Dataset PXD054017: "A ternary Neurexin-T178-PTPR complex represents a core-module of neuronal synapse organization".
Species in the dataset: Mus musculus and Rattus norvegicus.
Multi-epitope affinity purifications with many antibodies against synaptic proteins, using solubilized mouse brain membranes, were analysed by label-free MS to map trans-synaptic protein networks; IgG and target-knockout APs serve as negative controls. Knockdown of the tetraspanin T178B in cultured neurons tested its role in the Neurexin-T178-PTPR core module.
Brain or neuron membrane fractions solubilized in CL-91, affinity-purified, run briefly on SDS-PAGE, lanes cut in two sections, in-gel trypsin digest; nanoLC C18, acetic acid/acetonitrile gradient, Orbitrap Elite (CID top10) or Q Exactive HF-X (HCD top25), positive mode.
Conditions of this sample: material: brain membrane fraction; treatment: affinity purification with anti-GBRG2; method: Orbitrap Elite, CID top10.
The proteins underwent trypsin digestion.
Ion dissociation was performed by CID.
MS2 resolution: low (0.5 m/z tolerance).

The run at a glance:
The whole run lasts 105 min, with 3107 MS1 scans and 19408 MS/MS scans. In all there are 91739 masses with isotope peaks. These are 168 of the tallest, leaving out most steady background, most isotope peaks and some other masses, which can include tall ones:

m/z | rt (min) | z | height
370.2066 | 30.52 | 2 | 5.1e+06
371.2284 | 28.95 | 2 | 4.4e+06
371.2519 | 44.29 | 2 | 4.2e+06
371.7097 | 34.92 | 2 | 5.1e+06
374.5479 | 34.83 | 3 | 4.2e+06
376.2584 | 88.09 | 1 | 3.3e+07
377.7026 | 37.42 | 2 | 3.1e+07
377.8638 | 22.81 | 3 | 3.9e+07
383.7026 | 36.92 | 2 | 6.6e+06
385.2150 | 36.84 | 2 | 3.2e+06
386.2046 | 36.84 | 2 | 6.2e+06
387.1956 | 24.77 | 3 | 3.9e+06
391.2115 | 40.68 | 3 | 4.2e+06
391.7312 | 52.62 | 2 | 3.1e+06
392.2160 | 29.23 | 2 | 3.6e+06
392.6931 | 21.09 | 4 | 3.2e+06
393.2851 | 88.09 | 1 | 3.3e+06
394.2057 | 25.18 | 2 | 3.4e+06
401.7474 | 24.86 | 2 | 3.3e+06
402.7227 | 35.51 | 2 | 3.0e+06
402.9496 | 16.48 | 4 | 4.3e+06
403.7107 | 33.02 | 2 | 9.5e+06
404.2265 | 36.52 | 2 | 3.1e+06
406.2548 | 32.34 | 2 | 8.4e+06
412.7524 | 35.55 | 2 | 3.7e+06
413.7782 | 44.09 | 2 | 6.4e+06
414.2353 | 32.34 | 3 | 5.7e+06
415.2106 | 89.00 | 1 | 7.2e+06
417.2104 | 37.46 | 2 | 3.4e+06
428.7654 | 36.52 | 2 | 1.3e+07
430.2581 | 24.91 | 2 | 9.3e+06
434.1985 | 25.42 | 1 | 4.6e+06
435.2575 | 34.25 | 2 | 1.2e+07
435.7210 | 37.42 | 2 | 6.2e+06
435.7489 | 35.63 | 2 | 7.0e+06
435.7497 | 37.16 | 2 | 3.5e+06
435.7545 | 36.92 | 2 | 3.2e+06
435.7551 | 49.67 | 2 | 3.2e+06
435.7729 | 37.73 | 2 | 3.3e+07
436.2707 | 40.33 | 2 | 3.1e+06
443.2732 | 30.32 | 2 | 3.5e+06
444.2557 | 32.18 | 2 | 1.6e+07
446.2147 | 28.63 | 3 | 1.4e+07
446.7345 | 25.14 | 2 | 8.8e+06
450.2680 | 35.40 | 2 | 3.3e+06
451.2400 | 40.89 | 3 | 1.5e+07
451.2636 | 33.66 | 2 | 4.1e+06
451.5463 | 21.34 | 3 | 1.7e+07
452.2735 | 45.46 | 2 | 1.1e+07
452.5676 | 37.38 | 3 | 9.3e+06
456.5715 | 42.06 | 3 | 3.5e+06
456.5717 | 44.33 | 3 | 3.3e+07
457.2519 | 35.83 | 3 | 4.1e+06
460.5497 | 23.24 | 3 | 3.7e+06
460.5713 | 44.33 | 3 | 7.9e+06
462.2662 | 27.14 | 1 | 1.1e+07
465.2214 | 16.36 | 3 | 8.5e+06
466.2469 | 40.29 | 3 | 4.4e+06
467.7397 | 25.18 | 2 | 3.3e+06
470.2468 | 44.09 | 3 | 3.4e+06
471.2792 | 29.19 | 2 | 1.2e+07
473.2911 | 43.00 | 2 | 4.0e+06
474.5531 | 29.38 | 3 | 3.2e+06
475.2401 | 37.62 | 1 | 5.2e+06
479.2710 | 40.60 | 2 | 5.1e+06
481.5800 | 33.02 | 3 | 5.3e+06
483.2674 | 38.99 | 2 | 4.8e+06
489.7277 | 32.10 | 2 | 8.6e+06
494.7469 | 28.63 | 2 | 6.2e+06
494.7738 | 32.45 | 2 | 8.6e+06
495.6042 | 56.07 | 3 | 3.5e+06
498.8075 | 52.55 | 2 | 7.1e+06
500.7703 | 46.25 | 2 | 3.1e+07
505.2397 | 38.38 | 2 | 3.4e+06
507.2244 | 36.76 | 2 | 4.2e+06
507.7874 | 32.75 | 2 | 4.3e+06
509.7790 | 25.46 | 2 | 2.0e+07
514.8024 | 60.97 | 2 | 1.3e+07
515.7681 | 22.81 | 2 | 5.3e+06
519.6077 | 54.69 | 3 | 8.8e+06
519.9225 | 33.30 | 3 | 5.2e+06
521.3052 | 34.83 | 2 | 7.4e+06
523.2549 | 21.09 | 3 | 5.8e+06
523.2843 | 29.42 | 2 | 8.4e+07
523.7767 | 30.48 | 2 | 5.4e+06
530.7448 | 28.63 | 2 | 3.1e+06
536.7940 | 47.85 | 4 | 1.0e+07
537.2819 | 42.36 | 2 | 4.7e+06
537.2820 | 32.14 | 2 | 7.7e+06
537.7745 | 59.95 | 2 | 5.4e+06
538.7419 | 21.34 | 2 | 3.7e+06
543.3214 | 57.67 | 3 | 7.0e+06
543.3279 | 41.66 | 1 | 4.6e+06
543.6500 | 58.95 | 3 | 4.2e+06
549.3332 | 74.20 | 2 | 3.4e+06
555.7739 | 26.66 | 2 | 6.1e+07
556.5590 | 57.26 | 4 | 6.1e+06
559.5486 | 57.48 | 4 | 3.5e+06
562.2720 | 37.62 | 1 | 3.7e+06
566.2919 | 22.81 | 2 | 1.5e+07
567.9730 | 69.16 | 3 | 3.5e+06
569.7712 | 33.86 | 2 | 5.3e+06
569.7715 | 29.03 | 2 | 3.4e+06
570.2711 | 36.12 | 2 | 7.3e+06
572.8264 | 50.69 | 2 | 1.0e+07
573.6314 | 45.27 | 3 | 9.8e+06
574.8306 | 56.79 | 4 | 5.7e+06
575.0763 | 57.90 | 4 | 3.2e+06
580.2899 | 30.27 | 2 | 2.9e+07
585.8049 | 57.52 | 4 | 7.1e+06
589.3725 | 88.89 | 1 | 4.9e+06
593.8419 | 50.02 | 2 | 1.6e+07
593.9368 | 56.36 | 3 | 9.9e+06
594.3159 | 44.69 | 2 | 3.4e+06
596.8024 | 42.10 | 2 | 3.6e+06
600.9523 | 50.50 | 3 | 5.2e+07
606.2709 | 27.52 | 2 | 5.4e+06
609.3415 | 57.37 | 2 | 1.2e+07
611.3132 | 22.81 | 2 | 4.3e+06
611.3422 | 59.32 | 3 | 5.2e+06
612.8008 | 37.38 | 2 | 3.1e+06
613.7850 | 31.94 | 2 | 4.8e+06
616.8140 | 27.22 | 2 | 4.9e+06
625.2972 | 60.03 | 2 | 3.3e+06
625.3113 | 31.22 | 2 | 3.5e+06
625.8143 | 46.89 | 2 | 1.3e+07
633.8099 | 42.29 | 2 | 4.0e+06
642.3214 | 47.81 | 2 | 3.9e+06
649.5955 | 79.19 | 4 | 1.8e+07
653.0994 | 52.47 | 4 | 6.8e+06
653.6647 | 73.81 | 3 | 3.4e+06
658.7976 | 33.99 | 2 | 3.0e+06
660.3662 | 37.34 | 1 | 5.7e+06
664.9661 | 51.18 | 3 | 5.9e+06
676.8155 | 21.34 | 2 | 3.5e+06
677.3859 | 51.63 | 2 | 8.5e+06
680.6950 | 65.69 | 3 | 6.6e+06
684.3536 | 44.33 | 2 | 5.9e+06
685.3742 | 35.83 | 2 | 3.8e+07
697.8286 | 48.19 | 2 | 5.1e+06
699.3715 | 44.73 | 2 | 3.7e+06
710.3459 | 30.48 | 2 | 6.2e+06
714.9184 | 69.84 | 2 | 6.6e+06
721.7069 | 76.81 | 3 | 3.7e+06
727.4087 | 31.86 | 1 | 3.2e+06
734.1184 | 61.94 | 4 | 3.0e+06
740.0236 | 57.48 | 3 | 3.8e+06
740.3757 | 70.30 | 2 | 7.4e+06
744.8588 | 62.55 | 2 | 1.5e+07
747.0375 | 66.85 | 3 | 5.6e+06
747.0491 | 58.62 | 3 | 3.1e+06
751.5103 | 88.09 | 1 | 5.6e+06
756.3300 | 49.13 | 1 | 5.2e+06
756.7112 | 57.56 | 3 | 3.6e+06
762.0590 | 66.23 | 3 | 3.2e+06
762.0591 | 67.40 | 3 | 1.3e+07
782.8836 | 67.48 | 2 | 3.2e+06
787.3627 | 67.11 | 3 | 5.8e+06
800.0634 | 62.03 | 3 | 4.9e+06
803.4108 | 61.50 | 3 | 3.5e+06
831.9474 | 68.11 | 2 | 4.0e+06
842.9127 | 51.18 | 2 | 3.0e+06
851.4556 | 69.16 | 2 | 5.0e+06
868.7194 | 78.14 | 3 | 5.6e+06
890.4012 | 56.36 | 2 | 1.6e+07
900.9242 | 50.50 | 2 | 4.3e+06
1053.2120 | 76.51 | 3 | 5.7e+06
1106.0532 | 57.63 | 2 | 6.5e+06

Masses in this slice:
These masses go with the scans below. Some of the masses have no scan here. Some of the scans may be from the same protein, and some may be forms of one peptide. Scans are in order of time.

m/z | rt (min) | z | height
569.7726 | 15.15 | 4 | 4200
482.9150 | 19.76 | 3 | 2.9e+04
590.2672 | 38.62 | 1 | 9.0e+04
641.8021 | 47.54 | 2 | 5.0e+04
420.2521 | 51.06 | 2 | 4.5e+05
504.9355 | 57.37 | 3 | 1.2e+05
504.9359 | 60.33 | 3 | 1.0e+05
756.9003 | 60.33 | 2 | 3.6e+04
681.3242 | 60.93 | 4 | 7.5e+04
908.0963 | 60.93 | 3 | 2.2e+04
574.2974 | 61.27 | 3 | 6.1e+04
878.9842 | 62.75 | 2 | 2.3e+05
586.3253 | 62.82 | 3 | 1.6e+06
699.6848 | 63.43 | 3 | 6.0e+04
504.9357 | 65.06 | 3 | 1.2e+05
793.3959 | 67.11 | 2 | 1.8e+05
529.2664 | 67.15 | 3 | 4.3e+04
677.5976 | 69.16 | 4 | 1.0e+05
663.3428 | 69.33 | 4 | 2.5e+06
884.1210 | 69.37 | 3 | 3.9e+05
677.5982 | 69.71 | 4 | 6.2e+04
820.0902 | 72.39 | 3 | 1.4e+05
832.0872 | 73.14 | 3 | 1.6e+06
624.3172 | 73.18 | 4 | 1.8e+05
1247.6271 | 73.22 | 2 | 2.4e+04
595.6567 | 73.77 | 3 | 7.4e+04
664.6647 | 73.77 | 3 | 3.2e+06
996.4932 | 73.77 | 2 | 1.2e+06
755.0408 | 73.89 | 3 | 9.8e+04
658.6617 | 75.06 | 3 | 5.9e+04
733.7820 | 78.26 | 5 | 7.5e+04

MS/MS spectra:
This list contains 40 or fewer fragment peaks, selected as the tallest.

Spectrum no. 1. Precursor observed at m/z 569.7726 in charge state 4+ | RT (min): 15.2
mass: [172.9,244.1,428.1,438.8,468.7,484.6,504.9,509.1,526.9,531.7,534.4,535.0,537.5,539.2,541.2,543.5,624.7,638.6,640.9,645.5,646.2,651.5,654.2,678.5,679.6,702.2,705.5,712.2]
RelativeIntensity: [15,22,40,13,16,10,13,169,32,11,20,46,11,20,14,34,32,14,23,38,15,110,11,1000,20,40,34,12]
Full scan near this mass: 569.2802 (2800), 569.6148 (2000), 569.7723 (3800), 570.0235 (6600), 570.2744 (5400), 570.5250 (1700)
Proposed sequence: not identified

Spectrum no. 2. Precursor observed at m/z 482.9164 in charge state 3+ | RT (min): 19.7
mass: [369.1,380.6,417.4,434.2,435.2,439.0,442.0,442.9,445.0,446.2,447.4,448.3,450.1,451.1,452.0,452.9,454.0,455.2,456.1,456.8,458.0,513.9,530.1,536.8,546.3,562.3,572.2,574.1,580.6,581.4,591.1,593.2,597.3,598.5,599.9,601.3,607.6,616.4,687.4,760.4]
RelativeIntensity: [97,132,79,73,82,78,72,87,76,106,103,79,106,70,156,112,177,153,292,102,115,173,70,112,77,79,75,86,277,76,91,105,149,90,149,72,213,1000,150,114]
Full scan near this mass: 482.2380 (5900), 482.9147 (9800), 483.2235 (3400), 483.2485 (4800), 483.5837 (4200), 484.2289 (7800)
Proposed sequence: SKATEGLYQANHK, probability 99%
Assignments:
380.6,y6 2+
597.3,y5
616.4,y11 2+
687.4,b7
760.4,y6

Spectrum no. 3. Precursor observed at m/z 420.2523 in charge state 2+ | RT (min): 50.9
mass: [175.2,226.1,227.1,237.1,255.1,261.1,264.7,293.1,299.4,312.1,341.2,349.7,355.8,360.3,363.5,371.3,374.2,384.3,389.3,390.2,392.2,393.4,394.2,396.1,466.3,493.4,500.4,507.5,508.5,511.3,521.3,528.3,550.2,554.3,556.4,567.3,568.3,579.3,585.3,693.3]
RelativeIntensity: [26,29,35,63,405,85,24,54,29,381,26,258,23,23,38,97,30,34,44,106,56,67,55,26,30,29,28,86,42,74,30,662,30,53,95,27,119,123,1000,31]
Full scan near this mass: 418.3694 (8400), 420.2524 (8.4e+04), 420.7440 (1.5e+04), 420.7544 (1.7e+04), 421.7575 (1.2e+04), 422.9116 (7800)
Proposed sequence: [Formyl]-ILGPGLNK, probability 90%
Assignments:
227.1,a2
237.1,b2-H2O
255.1,b2
261.1,y2
264.7,y5 2+
312.1,b3
349.7,y7 2+
374.2,y3
466.3,b5
511.3,y5-NH3
528.3,y5
567.3,y6-H2O
568.3,y6-NH3
579.3,b6
585.3,y6
693.3,b7

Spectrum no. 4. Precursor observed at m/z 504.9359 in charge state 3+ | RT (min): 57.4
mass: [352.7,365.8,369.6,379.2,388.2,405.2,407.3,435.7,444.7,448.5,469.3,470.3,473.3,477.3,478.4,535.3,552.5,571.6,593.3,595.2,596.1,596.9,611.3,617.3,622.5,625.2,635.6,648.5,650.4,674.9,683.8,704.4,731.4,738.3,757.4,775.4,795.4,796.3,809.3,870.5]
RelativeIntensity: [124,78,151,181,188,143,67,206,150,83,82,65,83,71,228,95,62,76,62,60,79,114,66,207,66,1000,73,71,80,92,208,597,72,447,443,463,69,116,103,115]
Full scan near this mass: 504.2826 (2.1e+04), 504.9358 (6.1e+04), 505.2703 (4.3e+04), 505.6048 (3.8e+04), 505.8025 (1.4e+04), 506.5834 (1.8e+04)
Proposed sequence: KYDAFLASES[Formyl]LIK, probability 85%
Assignments:
352.7,y6 2+
369.6,b6 2+
379.2,a3
388.2,y7 2+
405.2,b7 2+
407.3,b3
435.7,y8-H2O 2+
444.7,y8 2+
611.3,y11 2+
617.3,y5
625.2,b5
674.9,b12-H2O 2+
683.8,b12 2+ or y12-H2O 2+
704.4,y6
738.3,b6
775.4,y7
809.3,b7

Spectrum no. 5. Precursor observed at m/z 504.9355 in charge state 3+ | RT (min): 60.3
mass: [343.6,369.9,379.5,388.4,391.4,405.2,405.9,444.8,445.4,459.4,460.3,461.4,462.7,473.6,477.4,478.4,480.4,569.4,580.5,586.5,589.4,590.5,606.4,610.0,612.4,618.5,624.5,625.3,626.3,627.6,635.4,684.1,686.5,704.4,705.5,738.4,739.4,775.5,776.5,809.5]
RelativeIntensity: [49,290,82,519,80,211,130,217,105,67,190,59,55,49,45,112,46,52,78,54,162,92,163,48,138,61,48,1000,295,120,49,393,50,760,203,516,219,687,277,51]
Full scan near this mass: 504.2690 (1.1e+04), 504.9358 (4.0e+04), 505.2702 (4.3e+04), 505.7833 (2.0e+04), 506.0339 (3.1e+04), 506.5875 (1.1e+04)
The same precursor as scan 4, but 3 min later. A modification may sit on another residue here, which would move the fragments between the two sites. Recurring here: scan 4's b6, b6 2+, b7, b7 2+, y6, y7, y7 2+ and y8 2+.
Proposed sequence: KYDAFLAS[Formyl]ESLIK, probability 90%
Assignments:
369.9,b6 2+
388.4,y7 2+
405.2,b7 2+
444.8,y8 2+
460.3,y4
461.4,y4 isotope
462.7,b8 2+
589.4,y5
625.3,b5
626.3,b5 isotope
684.1,b12 2+
686.5,y6-H2O
704.4,y6
705.5,y6 isotope
738.4,b6
739.4,b6 isotope
775.5,y7
776.5,y7 isotope
809.5,b7

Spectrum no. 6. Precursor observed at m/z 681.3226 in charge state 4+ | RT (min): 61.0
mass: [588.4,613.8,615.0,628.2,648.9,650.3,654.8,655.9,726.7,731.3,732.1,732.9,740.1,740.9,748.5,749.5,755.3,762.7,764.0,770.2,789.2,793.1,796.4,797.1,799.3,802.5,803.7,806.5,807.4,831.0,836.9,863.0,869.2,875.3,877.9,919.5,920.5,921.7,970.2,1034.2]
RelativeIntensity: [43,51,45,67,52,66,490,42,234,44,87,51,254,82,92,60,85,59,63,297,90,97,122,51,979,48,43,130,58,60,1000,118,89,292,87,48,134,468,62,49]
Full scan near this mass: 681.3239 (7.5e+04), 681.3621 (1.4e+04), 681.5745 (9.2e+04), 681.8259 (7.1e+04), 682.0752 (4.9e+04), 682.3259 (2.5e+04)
Proposed sequence: VDISLQKVDIDQC[Carbamidomethyl]SSDGWFSGTHK, probability 99%
Assignments:
770.2,y20 3+
799.3,y21 3+
806.5,y14 2+
836.9,y22 3+
863.0,y15 2+
875.3,y23 3+
919.5,y8
920.5,y16 2+
970.2,y17 2+
1034.2,y18 2+

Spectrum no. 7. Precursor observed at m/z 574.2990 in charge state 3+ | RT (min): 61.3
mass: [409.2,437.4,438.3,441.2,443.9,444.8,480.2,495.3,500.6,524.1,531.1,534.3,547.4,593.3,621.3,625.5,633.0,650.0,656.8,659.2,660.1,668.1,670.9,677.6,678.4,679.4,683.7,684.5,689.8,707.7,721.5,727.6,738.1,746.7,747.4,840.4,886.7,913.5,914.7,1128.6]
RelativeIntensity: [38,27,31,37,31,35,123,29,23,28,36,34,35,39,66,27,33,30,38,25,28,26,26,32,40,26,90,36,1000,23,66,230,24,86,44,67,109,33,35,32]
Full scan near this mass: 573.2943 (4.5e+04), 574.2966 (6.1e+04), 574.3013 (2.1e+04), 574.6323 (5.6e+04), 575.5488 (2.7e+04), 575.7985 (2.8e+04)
Proposed sequence: [Formyl]-VTNRDIIC[Carbamidomethyl]QIAYAR, probability 70%; VT[Formyl]NRDIIC[Carbamidomethyl]QIAYAR, probability 15%
Too few site-determining ions to place the modification firmly.
Assignments, assuming the first:
409.2,y3
441.2,y7 2+
480.2,y4
593.3,y5
621.3,b10 2+
656.8,b11 2+
689.8,y11 2+
721.5,y6
727.6,b6
746.7,y12 2+
840.4,b7
1128.6,b9

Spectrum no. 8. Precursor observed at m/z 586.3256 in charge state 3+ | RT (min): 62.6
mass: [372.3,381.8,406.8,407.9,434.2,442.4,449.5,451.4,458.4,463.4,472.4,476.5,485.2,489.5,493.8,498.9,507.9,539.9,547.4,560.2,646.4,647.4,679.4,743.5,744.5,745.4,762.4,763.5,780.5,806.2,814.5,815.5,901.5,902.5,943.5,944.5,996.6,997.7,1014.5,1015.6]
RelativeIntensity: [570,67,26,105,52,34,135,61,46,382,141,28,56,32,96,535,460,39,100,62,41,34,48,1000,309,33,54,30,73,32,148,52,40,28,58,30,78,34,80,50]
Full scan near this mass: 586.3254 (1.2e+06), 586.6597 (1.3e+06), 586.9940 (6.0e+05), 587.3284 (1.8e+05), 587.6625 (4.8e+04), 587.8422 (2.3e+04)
Proposed sequence: IHFPLATYAPVISAEK, probability 99%
Assignments:
372.3,y7 2+
407.9,y8 2+
434.2,y4
463.4,b8-H2O 2+
472.4,b8 2+
489.5,y9 2+
498.9,b9-H2O 2+
507.9,b9 2+
539.9,y10 2+
547.4,y5
646.4,y6
679.4,b6
743.5,y7
744.5,y7 isotope
762.4,b7-H2O
763.5,b7-H2O isotope
780.5,b7
806.2,b15 2+
814.5,y8
815.5,y8 isotope
943.5,b8
944.5,b8 isotope
1014.5,b9
1015.6,b9 isotope

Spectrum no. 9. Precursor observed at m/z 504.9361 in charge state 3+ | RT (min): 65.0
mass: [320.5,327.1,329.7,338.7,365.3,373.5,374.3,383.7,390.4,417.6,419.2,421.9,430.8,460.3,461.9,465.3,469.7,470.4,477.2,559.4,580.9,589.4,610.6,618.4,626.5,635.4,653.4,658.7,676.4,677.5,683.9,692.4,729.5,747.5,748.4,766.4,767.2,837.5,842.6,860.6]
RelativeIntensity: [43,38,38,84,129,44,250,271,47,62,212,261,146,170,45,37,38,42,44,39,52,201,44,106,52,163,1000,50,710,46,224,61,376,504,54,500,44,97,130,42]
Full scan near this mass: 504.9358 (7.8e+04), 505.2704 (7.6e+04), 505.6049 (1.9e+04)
Same precursor as scan 5, but 5 min later. A modification may sit on another residue here, which would move the fragments between the two sites. Shared peaks include scan 5's b12 2+, y4 and y5.
Proposed sequence: [Formyl]-KYDAFLASESLIK, probability 55%; K[Formyl]YDAFLASESLIK, probability 15%
Too few site-determining ions to place the modification firmly.
Assignments, assuming the first:
338.7,y6 2+
365.3,y7-H2O 2+
373.5,y3
374.3,y7 2+
383.7,b6 2+
419.2,b7 2+
421.9,y8-H2O 2+
430.8,y8 2+
460.3,y4
589.4,y5
618.4,b11-H2O 2+
635.4,b5-H2O
653.4,b5
676.4,y6
677.5,y6 isotope
683.9,b12 2+
747.5,y7
766.4,b6
837.5,b7
860.6,y8

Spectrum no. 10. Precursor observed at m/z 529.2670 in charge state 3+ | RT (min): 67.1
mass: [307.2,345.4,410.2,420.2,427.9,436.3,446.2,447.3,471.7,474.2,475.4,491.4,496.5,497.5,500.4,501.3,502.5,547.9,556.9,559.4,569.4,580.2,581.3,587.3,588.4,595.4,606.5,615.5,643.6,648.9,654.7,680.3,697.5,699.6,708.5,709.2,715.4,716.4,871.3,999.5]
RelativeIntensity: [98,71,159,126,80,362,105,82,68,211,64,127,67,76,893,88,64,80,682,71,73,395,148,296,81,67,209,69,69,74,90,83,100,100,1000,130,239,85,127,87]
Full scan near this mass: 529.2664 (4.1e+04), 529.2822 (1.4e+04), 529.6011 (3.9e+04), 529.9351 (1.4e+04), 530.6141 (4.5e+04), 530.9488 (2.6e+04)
Proposed sequence: GLGFVLGAYQC[Carbamidomethyl]IC[Carbamidomethyl]K, probability 99%
Assignments:
307.2,y2
420.2,y3
436.3,y6 2+
446.2,a5
471.7,y7 2+
474.2,b5
475.4,b5 isotope
500.4,y8 2+
547.9,y9-H2O 2+
556.9,y9 2+
559.4,a6
569.4,b6-H2O
580.2,y4
581.3,y4 isotope
587.3,b6
588.4,b6 isotope
606.5,y10 2+
680.3,y11 2+
708.5,y12 2+ or y5
715.4,b8
716.4,b8 isotope
871.3,y6
999.5,y8

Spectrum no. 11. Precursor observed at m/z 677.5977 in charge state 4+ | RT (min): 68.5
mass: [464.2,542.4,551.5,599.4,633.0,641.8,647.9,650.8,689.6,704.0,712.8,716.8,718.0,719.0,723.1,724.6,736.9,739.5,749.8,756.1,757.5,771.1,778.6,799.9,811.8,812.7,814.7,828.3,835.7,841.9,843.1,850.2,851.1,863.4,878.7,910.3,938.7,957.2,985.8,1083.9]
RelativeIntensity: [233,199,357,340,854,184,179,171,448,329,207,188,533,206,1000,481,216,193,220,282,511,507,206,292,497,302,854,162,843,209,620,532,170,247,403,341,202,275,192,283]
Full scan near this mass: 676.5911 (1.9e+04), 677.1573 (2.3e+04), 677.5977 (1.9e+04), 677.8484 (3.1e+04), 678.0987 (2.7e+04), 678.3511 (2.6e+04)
Proposed sequence: LAEEVPVD[Carbamidomethyl]VASYLYTGDFHQLKR, probability 30%; [Carbamidomethyl]-LAEEVPVDVASYLYTGDFHQLKR, probability 15%; LAE[Carbamidomethyl]EVPVDVASYLYTGDFHQLKR, probability 10%; LAEE[Carbamidomethyl]VPVDVASYLYTGDFHQLKR, probability 10%
Too few site-determining ions to place the modification firmly.
Assignments, assuming the first:
542.4,b5
551.5,y9 2+
633.0,y10 2+
689.6,y11 2+
771.1,y12 2+
814.7,y13 2+
828.3,y6
850.2,y14 2+
910.3,b8
985.8,y16 2+
1083.9,y18 2+

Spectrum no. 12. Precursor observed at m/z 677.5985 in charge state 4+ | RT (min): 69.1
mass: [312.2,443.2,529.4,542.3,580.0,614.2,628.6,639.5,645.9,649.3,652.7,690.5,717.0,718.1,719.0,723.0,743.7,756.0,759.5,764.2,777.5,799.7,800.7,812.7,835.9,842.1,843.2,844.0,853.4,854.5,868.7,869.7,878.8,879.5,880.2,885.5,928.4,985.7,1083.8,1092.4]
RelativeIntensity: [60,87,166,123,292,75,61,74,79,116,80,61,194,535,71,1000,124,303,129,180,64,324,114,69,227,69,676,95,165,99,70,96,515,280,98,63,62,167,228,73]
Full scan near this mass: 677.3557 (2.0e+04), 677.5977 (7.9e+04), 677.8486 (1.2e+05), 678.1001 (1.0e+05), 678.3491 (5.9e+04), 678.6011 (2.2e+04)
Proposed sequence: LAEEVPVDVASYLYTGDFH[Carbamidomethyl]QLKR, probability 40%; LAEEVPVDVASYLYTGDFHQLK[Carbamidomethyl]R, probability 20%; LAEEVPVDVASYLYTGD[Carbamidomethyl]FHQLKR, probability 10%
Too few site-determining ions to place the modification firmly.
Assignments, assuming the first:
443.2,b4
529.4,y8 2+
542.3,b5
628.6,b12-H2O 2+
639.5,b6
690.5,y17 3+
718.1,y11 2+
723.0,y18 3+
756.0,y19 3+
799.7,y12 2+
843.2,y13 2+
853.4,b8
869.7,y14-H2O 2+
878.8,y14 2+
885.5,y6
928.4,y15 2+
985.7,y16 2+ or b18 2+
1083.8,y18 2+
1092.4,b11-H2O

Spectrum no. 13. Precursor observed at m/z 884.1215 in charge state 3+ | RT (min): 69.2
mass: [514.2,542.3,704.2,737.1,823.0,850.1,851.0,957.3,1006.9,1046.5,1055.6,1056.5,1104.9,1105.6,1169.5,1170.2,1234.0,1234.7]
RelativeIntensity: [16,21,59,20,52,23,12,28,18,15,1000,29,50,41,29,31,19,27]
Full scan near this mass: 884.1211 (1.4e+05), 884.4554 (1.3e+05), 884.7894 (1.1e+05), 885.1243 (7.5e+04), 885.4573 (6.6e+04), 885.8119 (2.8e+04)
Proposed sequence: LAEEVPVDVASYLYTGDFHQLKR, probability 90%
Assignments:
542.3,b5
823.0,y21 3+
850.1,y14 2+
957.3,y16 2+
1104.9,y19 2+
1169.5,y20 2+

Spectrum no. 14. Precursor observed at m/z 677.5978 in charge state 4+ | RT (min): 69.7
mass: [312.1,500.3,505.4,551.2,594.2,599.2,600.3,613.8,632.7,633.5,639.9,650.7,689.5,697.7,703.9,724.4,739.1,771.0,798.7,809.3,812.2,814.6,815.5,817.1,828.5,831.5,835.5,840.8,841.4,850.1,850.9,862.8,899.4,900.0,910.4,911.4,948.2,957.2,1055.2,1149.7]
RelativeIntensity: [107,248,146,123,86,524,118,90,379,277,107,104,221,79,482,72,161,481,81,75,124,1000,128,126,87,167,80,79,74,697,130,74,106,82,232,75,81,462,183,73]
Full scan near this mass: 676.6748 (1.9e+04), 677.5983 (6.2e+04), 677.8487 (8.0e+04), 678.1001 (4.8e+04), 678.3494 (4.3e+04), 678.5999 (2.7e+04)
Against scan 13, the neutral mass is about 57.02 Da heavier. The peaks in common include that scan's y14 2+ and y16 2+. Moved by the same mass: scan 13's b5 to 599.2.
Proposed sequence: [Carbamidomethyl]-LAEEVPVDVASYLYTGDFHQLKR, probability 55%; LAE[Carbamidomethyl]EVPVDVASYLYTGDFHQLKR, probability 10%; LAEE[Carbamidomethyl]VPVDVASYLYTGDFHQLKR, probability 10%
Too few site-determining ions to place the modification firmly.
Assignments, assuming the first:
500.3,b4
505.4,b9 2+
599.2,b5
600.3,b5 isotope
689.5,y11 2+
703.9,y18 3+
771.0,y12 2+
814.6,y13 2+
828.5,y6
850.1,y14 2+
899.4,y15 2+
910.4,b8
911.4,b8 isotope
948.2,y16-H2O 2+
957.2,y16 2+
1055.2,y18 2+
1149.7,b11-H2O

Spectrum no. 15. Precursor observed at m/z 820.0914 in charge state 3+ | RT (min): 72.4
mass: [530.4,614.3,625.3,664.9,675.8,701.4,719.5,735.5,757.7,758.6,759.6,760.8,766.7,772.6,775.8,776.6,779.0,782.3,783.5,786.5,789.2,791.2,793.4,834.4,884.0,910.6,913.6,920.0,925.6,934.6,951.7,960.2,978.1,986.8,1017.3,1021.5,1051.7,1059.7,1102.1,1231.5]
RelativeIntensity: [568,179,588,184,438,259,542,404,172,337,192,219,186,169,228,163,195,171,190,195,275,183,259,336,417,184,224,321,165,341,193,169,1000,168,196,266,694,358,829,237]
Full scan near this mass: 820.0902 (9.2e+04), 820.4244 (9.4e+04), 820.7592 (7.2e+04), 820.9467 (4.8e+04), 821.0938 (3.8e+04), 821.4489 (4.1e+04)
Proposed sequence: unassigned

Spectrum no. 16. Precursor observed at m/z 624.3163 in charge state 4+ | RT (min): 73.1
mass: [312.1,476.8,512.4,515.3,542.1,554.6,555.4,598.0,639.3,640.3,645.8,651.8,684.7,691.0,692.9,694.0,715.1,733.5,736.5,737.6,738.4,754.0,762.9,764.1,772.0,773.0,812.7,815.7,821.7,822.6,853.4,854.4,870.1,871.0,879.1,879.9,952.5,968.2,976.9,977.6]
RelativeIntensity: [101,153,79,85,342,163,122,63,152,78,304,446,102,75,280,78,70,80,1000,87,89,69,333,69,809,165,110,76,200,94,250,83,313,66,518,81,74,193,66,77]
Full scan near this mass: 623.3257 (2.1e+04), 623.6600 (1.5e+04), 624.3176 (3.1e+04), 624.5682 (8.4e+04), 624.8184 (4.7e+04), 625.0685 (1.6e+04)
Compared with scan 13, this peptide measures about 156.11 Da lighter. Recurring here: scan 13's b5. Moved by the same mass, divided by the ion's charge: that scan's y14 2+ to 772.0 (y13 2+ here), y16 2+ to 879.1 (y15 2+ here).
Proposed sequence: LAEEVPVDVASYLYTGDFHQLK, probability 90%
Assignments:
476.8,b9 2+
542.1,b5
554.6,y9 2+
639.3,b6
640.3,b6 isotope
651.8,y17 3+
692.9,y11 2+
736.5,y12 2+
738.4,b7
762.9,y13-H2O 2+
772.0,y13 2+
821.7,y14 2+
853.4,b8
870.1,y15-H2O 2+
879.1,y15 2+
952.5,b9

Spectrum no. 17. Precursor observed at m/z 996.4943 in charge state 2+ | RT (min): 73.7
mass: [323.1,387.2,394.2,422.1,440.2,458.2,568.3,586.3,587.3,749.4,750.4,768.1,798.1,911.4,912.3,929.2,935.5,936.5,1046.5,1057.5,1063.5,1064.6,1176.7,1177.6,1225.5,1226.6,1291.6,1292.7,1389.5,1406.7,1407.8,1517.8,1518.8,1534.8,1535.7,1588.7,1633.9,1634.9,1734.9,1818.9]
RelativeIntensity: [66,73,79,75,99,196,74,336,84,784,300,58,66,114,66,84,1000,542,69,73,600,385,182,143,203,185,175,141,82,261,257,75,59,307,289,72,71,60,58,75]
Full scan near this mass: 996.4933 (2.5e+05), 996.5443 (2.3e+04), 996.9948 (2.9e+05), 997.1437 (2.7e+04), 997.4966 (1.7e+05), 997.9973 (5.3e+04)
Proposed sequence: EQTVQDDLQWYQALVR, probability 99%
Assignments:
387.2,y3
440.2,b4-H2O
458.2,b4 or y4
568.3,b5-H2O
586.3,b5 or y5
749.4,y6
750.4,y6 isotope
768.1,y12 2+
911.4,b8-H2O
935.5,y7
936.5,y7 isotope
1046.5,y8-NH3
1057.5,b9
1063.5,y8
1064.6,y8 isotope
1176.7,y9
1177.6,y9 isotope
1225.5,b10-H2O
1226.6,b10-H2O isotope
1291.6,y10
1292.7,y10 isotope
1389.5,b11-NH3
1406.7,y11
1407.8,y11 isotope
1534.8,y12
1535.7,y12 isotope
1588.7,b13-NH3
1633.9,y13
1634.9,y13 isotope
1734.9,y14

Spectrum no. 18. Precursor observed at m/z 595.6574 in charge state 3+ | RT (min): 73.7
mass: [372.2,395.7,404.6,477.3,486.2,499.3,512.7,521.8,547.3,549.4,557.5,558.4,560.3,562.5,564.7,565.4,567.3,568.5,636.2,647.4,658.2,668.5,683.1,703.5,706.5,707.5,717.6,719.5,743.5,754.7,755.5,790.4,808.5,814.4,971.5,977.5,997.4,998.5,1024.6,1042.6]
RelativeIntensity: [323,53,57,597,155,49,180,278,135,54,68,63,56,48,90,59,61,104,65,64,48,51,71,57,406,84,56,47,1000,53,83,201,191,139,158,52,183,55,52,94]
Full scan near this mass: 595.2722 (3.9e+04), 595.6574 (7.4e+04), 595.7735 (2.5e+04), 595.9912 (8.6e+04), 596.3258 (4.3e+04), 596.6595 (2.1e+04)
Proposed sequence: no peptide assigned

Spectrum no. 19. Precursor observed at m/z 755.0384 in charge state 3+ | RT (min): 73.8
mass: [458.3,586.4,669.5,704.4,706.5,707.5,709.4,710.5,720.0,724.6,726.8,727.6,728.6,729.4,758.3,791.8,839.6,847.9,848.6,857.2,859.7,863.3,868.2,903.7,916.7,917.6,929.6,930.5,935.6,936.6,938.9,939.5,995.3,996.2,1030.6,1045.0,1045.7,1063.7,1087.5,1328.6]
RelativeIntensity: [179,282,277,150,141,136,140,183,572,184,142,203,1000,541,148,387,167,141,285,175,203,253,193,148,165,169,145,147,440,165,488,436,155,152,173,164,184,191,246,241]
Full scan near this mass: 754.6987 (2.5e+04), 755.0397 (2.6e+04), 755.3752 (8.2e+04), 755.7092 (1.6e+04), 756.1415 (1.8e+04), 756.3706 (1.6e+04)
Compared with scan 17, this peptide measures about 271.12 Da heavier. Recurring here: scan 17's y7 and y8. Moved by the same mass: that scan's b9 to 1328.6 (b11 here).
Proposed sequence: [Formyl]-SREQTVQDDLQWYQALVR, probability 75%; S[Formyl]REQTVQDDLQWYQALVR, probability 10%
Too few site-determining ions to place the modification firmly.
Assignments, assuming the first:
458.3,y4
586.4,y5
839.6,b13 2+
868.2,y14 2+
903.7,b14 2+
917.6,y7-H2O
935.6,y7
936.6,y7 isotope
938.9,b15 2+
1045.0,b17 2+
1063.7,y8
1087.5,b9
1328.6,b11

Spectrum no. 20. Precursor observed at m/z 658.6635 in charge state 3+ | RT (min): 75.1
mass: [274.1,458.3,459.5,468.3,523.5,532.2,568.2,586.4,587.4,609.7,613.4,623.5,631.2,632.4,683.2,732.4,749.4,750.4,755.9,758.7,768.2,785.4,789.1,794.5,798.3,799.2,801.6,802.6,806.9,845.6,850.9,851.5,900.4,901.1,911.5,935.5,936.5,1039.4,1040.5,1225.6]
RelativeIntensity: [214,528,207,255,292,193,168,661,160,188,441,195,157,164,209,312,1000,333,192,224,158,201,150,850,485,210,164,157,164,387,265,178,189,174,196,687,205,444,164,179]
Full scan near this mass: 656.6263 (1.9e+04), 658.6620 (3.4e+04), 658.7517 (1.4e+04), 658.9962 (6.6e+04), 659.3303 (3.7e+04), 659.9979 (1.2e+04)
Proposed sequence: EQT[Dehydrated]VQDDLQWYQALVR, probability 40%; E[Dehydrated]QTVQDDLQWYQALVR, probability 35%; EQTVQD[Dehydrated]DLQWYQALVR, probability 5%
Too few site-determining ions to place the modification firmly.
Assignments, assuming the first:
274.1,y2
458.3,y4
468.3,y7 2+
532.2,y8 2+
568.2,b5
586.4,y5
587.4,y5 isotope
613.4,b10 2+
683.2,b6
732.4,y6-NH3
749.4,y6
750.4,y6 isotope
768.2,y12 2+
785.4,b13-H2O 2+
794.5,b13 2+
798.3,b7
799.2,b7 isotope
850.9,b14 2+
900.4,b15 2+
911.5,b8
935.5,y7
936.5,y7 isotope
1039.4,b9
1040.5,b9 isotope
1225.6,b10

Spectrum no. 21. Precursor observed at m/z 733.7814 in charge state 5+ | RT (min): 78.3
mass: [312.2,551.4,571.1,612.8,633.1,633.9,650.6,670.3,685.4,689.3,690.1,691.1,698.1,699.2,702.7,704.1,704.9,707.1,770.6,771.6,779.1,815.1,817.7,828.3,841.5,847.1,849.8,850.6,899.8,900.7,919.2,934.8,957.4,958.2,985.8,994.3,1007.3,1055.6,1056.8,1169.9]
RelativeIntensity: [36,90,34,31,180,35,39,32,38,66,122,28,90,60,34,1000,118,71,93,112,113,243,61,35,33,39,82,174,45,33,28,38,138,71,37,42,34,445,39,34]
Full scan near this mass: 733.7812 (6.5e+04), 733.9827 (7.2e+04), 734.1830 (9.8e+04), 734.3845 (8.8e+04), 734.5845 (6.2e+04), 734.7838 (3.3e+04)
Proposed sequence: STDGTILAQKLAEEVPVDVASYLYTGDFHQLKR, probability 90%
Assignments:
551.4,y9 2+
633.1,y10 2+
670.3,b7-H2O
704.1,y18 3+
779.1,b15 2+
828.3,y6
849.8,y14 2+
934.8,b18 2+
957.4,y16 2+

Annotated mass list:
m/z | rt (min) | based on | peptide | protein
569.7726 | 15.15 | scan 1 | not assigned | -
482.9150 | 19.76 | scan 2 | SKATEGLYQANHK | Gpr158
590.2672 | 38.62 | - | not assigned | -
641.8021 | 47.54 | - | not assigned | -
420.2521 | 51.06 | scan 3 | [Formyl]-ILGPGLNK | Rpl10a
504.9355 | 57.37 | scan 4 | KYDAFLASES[Formyl]LIK | Rpl10a
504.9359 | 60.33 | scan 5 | KYDAFLAS[Formyl]ESLIK | Rpl10a
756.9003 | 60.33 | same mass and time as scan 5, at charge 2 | KYDAFLAS[Formyl]ESLIK | Rpl10a
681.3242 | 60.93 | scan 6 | VDISLQKVDIDQC[Carbamidomethyl]SSDGWFSGTHK | Gpr158
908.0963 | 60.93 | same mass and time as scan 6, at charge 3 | VDISLQKVDIDQC[Carbamidomethyl]SSDGWFSGTHK | Gpr158
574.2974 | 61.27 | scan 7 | [Formyl]-VTNRDIIC[Carbamidomethyl]QIAYAR (site uncertain) | Rpl5
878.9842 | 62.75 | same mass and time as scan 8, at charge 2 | IHFPLATYAPVISAEK | Tuba1a (or a close relative)
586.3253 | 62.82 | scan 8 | IHFPLATYAPVISAEK | Tuba1a (or a close relative)
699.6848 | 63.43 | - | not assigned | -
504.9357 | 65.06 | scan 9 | [Formyl]-KYDAFLASESLIK (uncertain) | Rpl10a, if the peptide is right
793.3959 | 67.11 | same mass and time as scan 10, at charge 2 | GLGFVLGAYQC[Carbamidomethyl]IC[Carbamidomethyl]K | Gpr158
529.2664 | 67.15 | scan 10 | GLGFVLGAYQC[Carbamidomethyl]IC[Carbamidomethyl]K | Gpr158
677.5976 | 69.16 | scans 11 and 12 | LAEEVPVDVASYLYTGDFH[Carbamidomethyl]QLKR (only a guess) | Gpr158, if the peptide is right
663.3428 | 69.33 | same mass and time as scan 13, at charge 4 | LAEEVPVDVASYLYTGDFHQLKR | Gpr158
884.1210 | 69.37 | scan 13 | LAEEVPVDVASYLYTGDFHQLKR | Gpr158
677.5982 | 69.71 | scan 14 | [Carbamidomethyl]-LAEEVPVDVASYLYTGDFHQLKR (uncertain) | Gpr158, if the peptide is right
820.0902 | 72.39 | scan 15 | not assigned | -
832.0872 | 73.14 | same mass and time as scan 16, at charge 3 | LAEEVPVDVASYLYTGDFHQLK | Gpr158
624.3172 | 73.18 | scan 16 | LAEEVPVDVASYLYTGDFHQLK | Gpr158
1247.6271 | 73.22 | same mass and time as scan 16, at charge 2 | LAEEVPVDVASYLYTGDFHQLK | Gpr158
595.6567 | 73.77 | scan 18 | not assigned | -
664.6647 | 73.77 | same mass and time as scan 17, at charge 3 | EQTVQDDLQWYQALVR | Gpr158
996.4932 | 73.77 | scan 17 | EQTVQDDLQWYQALVR | Gpr158
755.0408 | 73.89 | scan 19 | [Formyl]-SREQTVQDDLQWYQALVR (uncertain) | Gpr158, if the peptide is right
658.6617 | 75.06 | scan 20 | EQT[Dehydrated]VQDDLQWYQALVR (site uncertain) | Gpr158
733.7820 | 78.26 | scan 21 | STDGTILAQKLAEEVPVDVASYLYTGDFHQLKR | Gpr158

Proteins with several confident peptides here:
- Scans 2, 6, 10, 13, 16, 17, 20 and 21: 7 peptides of Metabotropic glycine receptor (Gpr158, Q8C419). These scans cover residues 64-96, 147-162, 306-329, 342-355 and 1046-1058 of its 1200 residues. Scans 11, 12, 14 and 19 may belong here too.
- Scans 3, 4 and 5: 2 peptides of Large ribosomal subunit protein uL1 (Rpl10a, P53026). These scans cover residues 106-118 and 123-130 of its 217 residues. Scan 9 may belong here too.